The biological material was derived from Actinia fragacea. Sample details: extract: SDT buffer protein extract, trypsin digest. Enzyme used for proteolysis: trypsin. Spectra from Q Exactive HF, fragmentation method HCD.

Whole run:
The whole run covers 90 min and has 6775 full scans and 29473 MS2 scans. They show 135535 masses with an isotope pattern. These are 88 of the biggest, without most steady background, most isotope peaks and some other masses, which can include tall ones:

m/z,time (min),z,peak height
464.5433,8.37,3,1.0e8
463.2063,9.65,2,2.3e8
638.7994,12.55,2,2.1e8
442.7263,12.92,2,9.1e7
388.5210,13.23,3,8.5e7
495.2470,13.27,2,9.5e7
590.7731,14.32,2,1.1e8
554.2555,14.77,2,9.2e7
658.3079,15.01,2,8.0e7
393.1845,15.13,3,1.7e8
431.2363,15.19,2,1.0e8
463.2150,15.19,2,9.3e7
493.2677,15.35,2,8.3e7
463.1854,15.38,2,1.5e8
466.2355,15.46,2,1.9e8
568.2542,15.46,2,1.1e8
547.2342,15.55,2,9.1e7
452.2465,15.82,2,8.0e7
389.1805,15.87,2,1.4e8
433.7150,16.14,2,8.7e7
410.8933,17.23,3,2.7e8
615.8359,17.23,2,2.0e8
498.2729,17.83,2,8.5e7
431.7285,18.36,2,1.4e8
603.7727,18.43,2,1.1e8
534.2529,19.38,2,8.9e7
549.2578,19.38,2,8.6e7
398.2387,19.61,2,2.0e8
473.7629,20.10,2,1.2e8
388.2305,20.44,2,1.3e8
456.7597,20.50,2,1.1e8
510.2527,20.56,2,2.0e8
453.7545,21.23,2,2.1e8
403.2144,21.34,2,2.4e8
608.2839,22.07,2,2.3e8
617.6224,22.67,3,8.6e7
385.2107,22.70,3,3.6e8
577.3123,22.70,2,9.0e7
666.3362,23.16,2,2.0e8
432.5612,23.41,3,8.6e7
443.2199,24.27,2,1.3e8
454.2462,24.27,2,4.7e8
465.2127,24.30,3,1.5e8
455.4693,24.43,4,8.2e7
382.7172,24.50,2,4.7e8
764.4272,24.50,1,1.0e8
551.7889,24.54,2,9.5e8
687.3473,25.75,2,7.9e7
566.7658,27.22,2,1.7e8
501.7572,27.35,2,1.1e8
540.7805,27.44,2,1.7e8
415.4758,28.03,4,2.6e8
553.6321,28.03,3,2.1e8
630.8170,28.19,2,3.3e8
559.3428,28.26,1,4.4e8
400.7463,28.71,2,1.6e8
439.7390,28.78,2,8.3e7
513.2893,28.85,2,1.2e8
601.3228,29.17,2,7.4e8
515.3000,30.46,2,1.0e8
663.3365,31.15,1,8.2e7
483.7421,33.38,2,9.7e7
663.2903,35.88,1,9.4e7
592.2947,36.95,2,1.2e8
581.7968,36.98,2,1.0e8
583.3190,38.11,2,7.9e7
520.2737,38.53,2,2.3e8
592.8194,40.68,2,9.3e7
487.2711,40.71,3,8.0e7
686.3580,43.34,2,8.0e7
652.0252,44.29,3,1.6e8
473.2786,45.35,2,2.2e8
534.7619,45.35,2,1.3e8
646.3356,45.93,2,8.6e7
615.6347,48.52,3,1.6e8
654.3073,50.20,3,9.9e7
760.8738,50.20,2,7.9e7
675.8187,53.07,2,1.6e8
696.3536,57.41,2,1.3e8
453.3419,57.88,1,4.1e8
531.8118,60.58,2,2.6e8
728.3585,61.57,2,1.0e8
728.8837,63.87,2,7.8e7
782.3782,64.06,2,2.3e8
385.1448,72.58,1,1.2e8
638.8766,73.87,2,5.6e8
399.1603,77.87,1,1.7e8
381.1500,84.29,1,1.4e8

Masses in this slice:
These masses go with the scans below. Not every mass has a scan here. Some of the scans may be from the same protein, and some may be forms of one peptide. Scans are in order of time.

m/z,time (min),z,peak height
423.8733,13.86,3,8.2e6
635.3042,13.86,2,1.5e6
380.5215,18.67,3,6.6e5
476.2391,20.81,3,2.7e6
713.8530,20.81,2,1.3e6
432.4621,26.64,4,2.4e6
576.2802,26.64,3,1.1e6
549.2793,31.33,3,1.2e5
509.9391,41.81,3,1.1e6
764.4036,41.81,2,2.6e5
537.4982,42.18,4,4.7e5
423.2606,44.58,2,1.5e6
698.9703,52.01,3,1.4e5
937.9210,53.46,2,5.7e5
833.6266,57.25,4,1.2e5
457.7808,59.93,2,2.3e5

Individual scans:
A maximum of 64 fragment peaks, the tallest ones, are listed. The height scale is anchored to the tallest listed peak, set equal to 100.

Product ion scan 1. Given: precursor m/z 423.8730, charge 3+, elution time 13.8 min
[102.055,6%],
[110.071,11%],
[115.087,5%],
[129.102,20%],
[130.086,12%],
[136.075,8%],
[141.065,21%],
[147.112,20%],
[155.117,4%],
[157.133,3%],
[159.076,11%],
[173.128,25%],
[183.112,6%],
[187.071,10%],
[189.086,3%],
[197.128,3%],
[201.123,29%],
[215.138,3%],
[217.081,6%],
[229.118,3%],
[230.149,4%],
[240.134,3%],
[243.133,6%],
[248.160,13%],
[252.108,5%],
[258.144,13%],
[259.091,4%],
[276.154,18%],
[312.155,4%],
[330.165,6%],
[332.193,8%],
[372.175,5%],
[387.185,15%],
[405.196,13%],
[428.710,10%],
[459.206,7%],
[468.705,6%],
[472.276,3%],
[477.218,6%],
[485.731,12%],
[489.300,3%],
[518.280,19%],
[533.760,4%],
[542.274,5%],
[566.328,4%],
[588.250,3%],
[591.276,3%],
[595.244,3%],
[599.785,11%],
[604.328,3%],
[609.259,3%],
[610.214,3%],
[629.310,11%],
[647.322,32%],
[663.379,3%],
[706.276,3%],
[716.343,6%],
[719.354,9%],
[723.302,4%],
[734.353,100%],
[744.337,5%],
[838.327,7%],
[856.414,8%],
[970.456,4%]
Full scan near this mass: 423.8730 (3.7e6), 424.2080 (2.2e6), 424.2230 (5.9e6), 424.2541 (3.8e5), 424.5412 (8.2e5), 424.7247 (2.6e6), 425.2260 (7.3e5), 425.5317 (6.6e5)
Annotation: 147.11 y1, 248.16 y2, 489.30 y4, 604.33 y5, 719.35 y6, 856.41 y7, 428.71 y7^2, 970.46 y8, 485.73 y8^2, 542.27 y9^2, 599.79 y10^2, 187.07 b2, 129.10 y1-H2O, 130.09 y1-NH3, 230.15 y2-H2O, 472.28 y4-NH3, 477.22 y8-NH3^2, 533.76 y9-NH3^2, 591.28 y10-NH3^2, 159.08 a2, 110.07 imm H
Peptide call: ADINHDDQLTK - 0.99

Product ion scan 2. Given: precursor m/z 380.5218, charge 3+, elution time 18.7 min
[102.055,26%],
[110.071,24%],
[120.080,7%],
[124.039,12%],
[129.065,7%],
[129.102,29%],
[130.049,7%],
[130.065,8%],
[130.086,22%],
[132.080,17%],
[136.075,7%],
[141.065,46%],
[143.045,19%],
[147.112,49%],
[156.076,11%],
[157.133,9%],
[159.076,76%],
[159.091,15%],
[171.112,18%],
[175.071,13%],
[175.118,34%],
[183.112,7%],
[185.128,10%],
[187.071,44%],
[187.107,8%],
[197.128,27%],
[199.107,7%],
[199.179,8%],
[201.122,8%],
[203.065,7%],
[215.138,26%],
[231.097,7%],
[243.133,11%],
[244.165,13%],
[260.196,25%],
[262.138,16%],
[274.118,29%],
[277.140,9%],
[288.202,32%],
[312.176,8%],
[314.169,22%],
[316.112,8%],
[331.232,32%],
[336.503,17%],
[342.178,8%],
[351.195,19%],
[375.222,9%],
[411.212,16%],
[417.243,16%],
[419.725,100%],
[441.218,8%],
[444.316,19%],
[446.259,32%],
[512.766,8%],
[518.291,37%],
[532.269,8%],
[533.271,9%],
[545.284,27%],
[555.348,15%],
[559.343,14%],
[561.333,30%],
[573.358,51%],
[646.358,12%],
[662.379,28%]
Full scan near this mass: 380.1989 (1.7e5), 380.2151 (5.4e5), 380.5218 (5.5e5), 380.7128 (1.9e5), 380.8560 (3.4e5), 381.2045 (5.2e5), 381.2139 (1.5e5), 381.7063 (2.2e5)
Annotation: 175.12 y1, 288.20 y2, 545.28 y4, 351.20 y5^2, 419.73 y6^2, 512.77 y7^2, 342.18 y7^3, 411.21 y6-NH3^2, 274.12 a2, 110.07 imm H, 159.09 imm W
Peptide call: DWHRPC(cam)LR - 0.95

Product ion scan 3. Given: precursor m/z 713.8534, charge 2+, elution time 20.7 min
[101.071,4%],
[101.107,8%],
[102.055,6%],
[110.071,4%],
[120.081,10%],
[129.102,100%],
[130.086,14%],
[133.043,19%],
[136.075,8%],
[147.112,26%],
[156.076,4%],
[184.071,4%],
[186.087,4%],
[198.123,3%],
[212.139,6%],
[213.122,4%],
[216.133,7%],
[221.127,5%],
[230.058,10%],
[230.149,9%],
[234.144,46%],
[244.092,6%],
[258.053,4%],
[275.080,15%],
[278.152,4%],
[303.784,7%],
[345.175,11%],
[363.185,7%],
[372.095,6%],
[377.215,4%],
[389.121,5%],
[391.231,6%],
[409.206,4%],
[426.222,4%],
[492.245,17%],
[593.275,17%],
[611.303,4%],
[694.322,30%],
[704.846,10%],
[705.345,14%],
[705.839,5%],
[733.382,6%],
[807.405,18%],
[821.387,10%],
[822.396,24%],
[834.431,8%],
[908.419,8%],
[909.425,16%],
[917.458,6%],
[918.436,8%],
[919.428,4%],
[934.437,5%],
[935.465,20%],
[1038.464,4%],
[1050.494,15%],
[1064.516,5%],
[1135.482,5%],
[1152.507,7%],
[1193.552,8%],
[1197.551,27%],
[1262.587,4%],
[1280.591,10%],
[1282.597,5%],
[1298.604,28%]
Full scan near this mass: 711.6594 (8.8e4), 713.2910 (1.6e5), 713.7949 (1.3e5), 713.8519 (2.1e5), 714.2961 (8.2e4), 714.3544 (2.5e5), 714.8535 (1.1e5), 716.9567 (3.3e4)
Annotation: 147.11 y1, 234.14 y2, 363.19 y3, 593.28 y5, 694.32 y6, 807.41 y7, 1050.49 y9, 1197.55 y10, 1298.60 y11, 230.15 b2, 377.22 b3, 492.25 b4, 733.38 b6, 834.43 b7, 1064.52 b9, 1193.55 b10, 1280.59 b11, 129.10 y1-H2O, 130.09 y1-NH3, 216.13 y2-H2O, 345.18 y3-H2O, 918.44 y8-NH3, 212.14 b2-H2O, 213.12 b2-NH3, 409.21 b7-NH3^2, 917.46 b8-H2O, 1262.59 b11-H2O, 101.11 a1, 704.85 prec-H2O^2, 705.35 prec-NH3^2, 244.09 int(DQ), 101.07 imm Q, 102.06 imm E, 120.08 imm F
Peptide call: KTFDQLTTEESK - 0.99

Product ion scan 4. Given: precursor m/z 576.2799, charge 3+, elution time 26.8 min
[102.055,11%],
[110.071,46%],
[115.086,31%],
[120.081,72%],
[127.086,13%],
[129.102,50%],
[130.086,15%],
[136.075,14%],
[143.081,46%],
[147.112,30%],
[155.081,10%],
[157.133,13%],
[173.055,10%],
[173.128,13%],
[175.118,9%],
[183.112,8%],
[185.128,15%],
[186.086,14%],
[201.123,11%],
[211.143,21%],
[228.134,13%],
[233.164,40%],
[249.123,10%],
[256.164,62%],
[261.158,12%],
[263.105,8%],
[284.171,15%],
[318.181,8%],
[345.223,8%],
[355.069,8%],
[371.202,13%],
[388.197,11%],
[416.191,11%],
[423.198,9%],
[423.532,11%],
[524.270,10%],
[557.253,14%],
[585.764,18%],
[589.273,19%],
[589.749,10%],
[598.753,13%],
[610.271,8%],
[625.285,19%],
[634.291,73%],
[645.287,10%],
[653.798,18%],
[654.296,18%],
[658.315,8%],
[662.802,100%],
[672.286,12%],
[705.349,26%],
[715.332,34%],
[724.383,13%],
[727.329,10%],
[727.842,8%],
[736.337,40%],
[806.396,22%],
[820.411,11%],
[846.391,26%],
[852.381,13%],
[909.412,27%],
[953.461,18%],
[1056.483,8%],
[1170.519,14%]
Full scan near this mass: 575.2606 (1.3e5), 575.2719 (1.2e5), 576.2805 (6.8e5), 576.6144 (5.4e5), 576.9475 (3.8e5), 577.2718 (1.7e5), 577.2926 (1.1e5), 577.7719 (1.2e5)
Annotation: 147.11 y1, 284.17 y2, 371.20 y3, 658.32 y6, 715.33 y7, 909.41 y9, 1056.48 y10, 557.25 y11^2, 1170.52 y12, 585.76 y12^2, 634.29 y13^2, 662.80 y14^2, 736.34 y15^2, 143.08 b2, 256.16 b3, 129.10 y1-H2O, 130.09 y1-NH3, 625.29 y13-H2O^2, 653.80 y14-H2O^2, 727.33 y15-H2O^2, 115.09 a2, 127.09 int(GP-CO), 155.08 int(GP), 157.13 int(AL-CO), 185.13 int(AL), 233.16 int(LF-CO), 261.16 int(LF), 318.18 int(LFG), 416.19 int(PGGFG), 102.06 imm E, 110.07 imm H, 120.08 imm F, 654.30 y14-H2O^2 isotope
Peptide call: AALFGPGGFGHGGTESHK - 0.99

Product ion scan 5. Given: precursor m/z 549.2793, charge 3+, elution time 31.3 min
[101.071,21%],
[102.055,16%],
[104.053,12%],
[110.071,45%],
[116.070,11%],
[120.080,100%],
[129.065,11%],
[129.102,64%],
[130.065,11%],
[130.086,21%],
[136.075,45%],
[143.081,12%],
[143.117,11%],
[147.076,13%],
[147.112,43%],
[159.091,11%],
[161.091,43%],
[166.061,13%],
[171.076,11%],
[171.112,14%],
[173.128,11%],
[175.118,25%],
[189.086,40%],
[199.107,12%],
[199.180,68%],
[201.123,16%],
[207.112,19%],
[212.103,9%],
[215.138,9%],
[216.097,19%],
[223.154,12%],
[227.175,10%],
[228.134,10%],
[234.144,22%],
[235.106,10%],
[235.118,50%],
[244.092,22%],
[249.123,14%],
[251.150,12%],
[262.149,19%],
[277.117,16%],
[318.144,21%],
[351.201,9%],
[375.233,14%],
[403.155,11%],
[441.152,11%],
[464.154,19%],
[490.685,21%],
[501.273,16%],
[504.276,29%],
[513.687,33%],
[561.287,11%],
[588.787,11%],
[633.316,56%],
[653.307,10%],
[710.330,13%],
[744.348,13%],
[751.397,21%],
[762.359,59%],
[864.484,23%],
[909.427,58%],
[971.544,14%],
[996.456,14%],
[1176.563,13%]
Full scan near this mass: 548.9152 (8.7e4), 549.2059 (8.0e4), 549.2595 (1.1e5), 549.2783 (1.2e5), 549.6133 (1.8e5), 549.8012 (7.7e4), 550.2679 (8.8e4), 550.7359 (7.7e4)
Annotation: 147.11 y1, 234.14 y2, 1176.56 y11, 588.79 y11^2, 653.31 y12^2, 710.33 y13^2, 227.18 b2, 129.10 y1-H2O, 130.09 y1-NH3, 996.46 b9-H2O, 199.18 a2, 102.06 imm E
Peptide call: LINEADDDKDGLLSK - 0.90

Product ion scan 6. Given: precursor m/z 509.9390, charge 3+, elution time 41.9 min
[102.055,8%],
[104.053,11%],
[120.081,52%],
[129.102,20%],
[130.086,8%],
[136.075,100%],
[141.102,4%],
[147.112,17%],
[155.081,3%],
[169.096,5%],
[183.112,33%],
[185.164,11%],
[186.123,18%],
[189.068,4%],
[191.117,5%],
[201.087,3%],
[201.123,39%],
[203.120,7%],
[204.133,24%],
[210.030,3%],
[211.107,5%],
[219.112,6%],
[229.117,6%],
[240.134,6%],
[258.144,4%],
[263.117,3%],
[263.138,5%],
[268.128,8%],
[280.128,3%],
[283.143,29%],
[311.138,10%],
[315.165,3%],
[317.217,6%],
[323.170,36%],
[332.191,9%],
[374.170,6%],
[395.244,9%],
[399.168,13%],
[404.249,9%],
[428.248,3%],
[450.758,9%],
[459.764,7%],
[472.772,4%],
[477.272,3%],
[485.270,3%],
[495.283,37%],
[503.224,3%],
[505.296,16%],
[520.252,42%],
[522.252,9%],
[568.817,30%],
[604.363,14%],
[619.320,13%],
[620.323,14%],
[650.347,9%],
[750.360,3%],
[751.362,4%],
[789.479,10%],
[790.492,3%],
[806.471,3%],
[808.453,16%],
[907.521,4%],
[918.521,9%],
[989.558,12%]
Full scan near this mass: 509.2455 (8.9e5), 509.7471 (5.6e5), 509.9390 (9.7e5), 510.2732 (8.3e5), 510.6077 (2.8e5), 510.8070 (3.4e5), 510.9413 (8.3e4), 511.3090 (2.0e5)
Annotation: 147.11 y1, 204.13 y2, 317.22 y3, 404.25 y4, 505.30 y5, 604.36 y6, 789.48 y7, 395.24 y7^2, 918.52 y8, 459.76 y8^2, 989.56 y9, 495.28 y9^2, 568.82 y10^2, 650.35 y11^2, 229.12 b2, 129.10 y1-H2O, 130.09 y1-NH3, 186.12 y2-H2O, 450.76 y8-H2O^2, 211.11 b2-H2O, 374.17 b3-H2O, 102.06 a1, 201.12 a2, 191.12 int(FA-CO), 201.09 int(AE), 219.11 int(FA), 240.13 int(SLG-H2O), 258.14 int(SLG), 263.14 int(VY), 283.14 int(YF-CO), 311.14 int(YF), 315.17 int(EK(cam)), 485.27 int(AEK(cam)V), 120.08 imm F, 136.08 imm Y
Peptide call: EVYFAEK(cam)VTSLGK - 0.90

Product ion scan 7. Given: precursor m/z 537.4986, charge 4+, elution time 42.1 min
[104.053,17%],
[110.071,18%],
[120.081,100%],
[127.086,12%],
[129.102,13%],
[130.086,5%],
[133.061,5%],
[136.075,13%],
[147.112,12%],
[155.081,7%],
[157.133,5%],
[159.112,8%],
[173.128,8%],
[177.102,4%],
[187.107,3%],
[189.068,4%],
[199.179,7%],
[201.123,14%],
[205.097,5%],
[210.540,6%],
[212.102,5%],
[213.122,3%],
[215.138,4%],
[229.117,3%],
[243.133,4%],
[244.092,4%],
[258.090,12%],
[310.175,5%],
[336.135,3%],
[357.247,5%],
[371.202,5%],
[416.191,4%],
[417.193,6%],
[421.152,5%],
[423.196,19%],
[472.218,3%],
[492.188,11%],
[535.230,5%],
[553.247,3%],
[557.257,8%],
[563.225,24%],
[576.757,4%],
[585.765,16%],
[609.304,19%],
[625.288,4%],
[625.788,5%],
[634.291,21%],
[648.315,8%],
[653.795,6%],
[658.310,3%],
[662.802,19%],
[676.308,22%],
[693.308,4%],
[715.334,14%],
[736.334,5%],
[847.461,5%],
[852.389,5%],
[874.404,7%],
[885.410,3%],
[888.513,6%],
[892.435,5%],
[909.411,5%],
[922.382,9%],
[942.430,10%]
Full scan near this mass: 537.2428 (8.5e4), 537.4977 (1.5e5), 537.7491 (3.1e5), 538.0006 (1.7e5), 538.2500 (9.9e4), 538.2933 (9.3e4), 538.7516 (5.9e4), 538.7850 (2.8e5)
Against scan 4, the neutral mass is about 420.15 Da heavier. The peaks in common include scan 4's y6, y7, y9, y11^2, y12^2, y13^2, y14^2 and y15^2. Shifted by that mass: that scan's b2 to 563.23 (b5 here), b3 to 676.31 (b6 here).
Annotation: 147.11 y1, 371.20 y3, 658.31 y6, 715.33 y7, 852.39 y8, 909.41 y9, 557.26 y11^2, 585.77 y12^2, 634.29 y13^2, 423.20 y13^3, 662.80 y14^2, 736.33 y15^2, 258.09 b2, 421.15 b3, 492.19 b4, 563.23 b5, 676.31 b6, 129.10 y1-H2O, 130.09 y1-NH3, 177.10 y3-H2O^2, 576.76 y12-H2O^2, 625.29 y13-H2O^2, 653.80 y14-H2O^2, 535.23 a5, 648.32 a6, 127.09 int(GP-CO), 155.08 int(GP), 205.10 int(FG), 212.10 int(GPG), 416.19 int(PGGFG), 553.25 int(PGGFGH), 110.07 imm H, 120.08 imm F, 136.08 imm Y, 625.79 y13-H2O^2 isotope
Peptide call: PC(cam)YAALFGPGGFGHGGTESHK - 0.99

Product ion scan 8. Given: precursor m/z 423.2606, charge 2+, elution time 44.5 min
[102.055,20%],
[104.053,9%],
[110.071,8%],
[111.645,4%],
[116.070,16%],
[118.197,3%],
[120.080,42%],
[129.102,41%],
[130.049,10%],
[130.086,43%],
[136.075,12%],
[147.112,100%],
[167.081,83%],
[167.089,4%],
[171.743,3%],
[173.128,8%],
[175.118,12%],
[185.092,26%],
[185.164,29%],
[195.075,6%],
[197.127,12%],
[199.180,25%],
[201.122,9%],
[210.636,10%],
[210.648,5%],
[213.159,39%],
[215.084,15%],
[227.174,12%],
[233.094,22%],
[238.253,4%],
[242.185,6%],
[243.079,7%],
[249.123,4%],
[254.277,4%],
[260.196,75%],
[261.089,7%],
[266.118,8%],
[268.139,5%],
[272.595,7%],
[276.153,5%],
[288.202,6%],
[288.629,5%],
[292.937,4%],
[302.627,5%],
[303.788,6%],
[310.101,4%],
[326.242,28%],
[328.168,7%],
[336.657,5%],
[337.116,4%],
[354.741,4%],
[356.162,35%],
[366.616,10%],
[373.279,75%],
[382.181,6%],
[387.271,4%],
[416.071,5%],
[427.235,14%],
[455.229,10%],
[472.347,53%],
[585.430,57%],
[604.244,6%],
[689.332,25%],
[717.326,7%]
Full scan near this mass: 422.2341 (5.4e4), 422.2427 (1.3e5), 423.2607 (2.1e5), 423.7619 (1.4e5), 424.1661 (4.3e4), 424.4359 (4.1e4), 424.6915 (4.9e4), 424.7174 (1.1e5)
Annotation: 147.11 y1, 260.20 y2, 373.28 y3, 472.35 y4, 585.43 y5, 261.09 b2, 129.10 y1-H2O, 130.09 y1-NH3, 242.19 y2-H2O, 243.08 b2-H2O, 356.16 b3-H2O, 455.23 b4-H2O, 102.06 a1, 233.09 a2, 185.16 int(LV-CO), 199.18 int(LI-CO), 213.16 int(LV), 227.17 int(LI), 326.24 int(LVL), 104.05 imm M
Peptide call: EMLVLIK - 0.95

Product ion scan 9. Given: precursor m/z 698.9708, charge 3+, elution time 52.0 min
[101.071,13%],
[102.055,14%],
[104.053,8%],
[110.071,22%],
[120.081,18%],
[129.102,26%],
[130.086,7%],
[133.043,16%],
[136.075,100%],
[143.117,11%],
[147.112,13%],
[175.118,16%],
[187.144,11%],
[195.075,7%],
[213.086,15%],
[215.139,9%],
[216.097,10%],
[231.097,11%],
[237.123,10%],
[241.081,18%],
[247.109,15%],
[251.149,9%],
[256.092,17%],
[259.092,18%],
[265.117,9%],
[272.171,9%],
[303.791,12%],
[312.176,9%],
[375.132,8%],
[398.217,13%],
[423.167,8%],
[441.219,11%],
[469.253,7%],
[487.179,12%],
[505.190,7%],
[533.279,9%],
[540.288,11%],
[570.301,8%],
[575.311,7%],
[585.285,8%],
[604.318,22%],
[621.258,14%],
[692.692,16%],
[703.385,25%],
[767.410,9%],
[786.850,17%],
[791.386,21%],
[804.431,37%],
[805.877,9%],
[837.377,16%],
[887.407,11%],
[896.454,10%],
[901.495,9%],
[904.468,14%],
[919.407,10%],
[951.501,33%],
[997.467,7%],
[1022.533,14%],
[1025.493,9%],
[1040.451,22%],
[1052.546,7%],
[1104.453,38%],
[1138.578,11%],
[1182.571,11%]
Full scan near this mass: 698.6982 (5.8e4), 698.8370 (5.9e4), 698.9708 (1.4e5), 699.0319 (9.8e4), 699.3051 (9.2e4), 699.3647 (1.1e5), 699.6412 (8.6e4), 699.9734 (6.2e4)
Annotation: 147.11 y1, 1104.45 y8, 621.26 y9^2, 786.85 y12^2, 837.38 y13^2, 259.09 b2, 129.10 y1-H2O, 130.09 y1-NH3, 1040.45 y8-CH4SO, 241.08 b2-H2O, 505.19 b4-H2O, 102.06 a1, 231.10 a2, 398.22 int(FLH), 469.25 int(AFLH), 104.05 imm M, 110.07 imm H, 120.08 imm F, 136.08 imm Y
Peptide call: EEYTAFLHPEEYEYM(ox)K - 0.90

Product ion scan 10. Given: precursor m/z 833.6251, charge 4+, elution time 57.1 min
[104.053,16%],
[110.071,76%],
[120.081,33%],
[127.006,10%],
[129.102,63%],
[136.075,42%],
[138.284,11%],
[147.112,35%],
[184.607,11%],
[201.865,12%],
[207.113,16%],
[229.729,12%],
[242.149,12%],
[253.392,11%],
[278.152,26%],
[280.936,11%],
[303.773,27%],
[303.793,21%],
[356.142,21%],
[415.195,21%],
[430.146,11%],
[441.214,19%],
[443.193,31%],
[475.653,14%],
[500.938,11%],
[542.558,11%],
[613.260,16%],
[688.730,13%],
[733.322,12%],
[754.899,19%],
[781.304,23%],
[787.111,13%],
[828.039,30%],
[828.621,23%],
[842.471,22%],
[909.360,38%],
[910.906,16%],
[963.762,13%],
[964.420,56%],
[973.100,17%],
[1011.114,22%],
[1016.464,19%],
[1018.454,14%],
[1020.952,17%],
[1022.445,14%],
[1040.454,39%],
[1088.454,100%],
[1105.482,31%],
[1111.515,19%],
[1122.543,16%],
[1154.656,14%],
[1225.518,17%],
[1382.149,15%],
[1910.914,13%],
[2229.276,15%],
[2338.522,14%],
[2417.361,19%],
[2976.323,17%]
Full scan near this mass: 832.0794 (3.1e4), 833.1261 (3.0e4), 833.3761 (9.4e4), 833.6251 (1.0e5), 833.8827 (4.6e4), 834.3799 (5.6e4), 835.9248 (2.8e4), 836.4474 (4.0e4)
Annotation: 147.11 y1, 278.15 y2, 441.21 y3, 733.32 y5, 1088.45 y8, 1225.52 y9, 613.26 y9^2, 910.91 y14^2, 781.30 b7, 909.36 b8, 1022.45 b9, 963.76 b24^3, 129.10 y1-H2O, 1105.48 b10-H2O, 828.62 prec-H2O^4, 242.15 int(QL), 356.14 int(PEE), 104.05 imm M, 110.07 imm H, 120.08 imm F, 136.08 imm Y
Peptide call: ADINHDDQLTKEEYTAFLHPEEYEYMK isolated at M+2 - 0.90

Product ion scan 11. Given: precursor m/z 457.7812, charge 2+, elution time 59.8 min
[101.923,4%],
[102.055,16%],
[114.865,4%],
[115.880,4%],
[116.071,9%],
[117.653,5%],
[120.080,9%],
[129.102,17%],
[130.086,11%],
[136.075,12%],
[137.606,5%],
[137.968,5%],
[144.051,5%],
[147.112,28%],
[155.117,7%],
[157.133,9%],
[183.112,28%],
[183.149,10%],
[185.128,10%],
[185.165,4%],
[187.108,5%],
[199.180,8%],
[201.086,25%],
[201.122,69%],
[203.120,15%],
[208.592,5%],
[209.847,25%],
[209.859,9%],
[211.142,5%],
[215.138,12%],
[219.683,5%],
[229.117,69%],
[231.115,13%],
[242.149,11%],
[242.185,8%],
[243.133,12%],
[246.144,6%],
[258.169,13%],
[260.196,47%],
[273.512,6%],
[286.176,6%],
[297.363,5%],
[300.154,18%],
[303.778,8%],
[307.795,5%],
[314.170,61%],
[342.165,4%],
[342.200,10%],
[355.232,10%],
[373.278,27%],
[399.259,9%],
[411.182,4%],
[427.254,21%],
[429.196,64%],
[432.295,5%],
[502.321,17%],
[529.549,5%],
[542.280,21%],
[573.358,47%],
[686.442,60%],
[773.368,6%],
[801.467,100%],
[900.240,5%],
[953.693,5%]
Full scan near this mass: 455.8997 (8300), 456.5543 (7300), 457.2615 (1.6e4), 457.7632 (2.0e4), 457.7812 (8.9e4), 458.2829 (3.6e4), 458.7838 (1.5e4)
Annotation: 147.11 y1, 260.20 y2, 373.28 y3, 502.32 y4, 573.36 y5, 686.44 y6, 801.47 y7, 229.12 b2, 342.20 b3, 542.28 b5, 129.10 y1-H2O, 130.09 y1-NH3, 242.19 y2-H2O, 201.12 a2, 157.13 int(IA-CO), 185.13 int(IA), 201.09 int(AE), 215.14 int(EI-CO), 243.13 int(EI), 300.15 int(DIA), 314.17 int(IAE), 427.25 int(IAEI), 429.20 int(DIAE), 102.06 imm E
Peptide call: IDIAEILK - 0.99

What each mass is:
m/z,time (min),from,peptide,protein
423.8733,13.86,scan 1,ADINHDDQLTK,Reticulocalbin-3 (A0A6P8HWS6)
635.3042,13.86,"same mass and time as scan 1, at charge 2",ADINHDDQLTK,Reticulocalbin-3 (A0A6P8HWS6)
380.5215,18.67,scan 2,DWHRPC(cam)LR,Cysteine-rich protein 2-like (A0A6P8I2K4)
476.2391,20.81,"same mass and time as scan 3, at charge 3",KTFDQLTTEESK,Reticulocalbin-3 (A0A6P8HWS6)
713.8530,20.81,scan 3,KTFDQLTTEESK,Reticulocalbin-3 (A0A6P8HWS6)
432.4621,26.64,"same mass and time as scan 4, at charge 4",AALFGPGGFGHGGTESHK,Cysteine-rich protein 2-like (A0A6P8I2K4)
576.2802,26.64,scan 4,AALFGPGGFGHGGTESHK,Cysteine-rich protein 2-like (A0A6P8I2K4)
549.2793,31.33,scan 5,LINEADDDKDGLLSK,Reticulocalbin-3 (A0A6P8HWS6)
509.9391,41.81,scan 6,EVYFAEK(cam)VTSLGK,Cysteine-rich protein 2-like (A0A6P8I2K4)
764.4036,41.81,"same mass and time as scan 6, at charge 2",EVYFAEK(cam)VTSLGK,Cysteine-rich protein 2-like (A0A6P8I2K4)
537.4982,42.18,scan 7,PC(cam)YAALFGPGGFGHGGTESHK,Cysteine-rich protein 2-like (A0A6P8I2K4)
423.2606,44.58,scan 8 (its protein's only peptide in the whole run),EMLVLIK,Mediator of RNA polymerase II transcription subunit 16 (A0A6P8HM10) (rests on one peptide)
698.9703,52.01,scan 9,EEYTAFLHPEEYEYM(ox)K,Reticulocalbin-3 (A0A6P8HWS6)
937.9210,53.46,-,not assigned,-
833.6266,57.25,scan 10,ADINHDDQLTKEEYTAFLHPEEYEYMK isolated at M+2,Reticulocalbin-3 (A0A6P8HWS6)
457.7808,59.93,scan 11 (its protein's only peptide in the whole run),IDIAEILK,ATP synthase subunit b (A0A6P8HAR8) (rests on one peptide)

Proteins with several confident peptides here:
- Scans 1, 3, 5, 9 and 10: 5 peptides of Reticulocalbin-3 (LOC116296008, A0A6P8HWS6, Actinia tenebrosa). These scans cover residues 62-73, 181-207 and 294-308 of its 337 residues.
- Scans 2, 4, 6 and 7: 4 peptides of Cysteine-rich protein 2-like (LOC116297631, A0A6P8I2K4, Actinia tenebrosa). These scans cover residues 23-30, 91-103 and 136-156 of its 157 residues.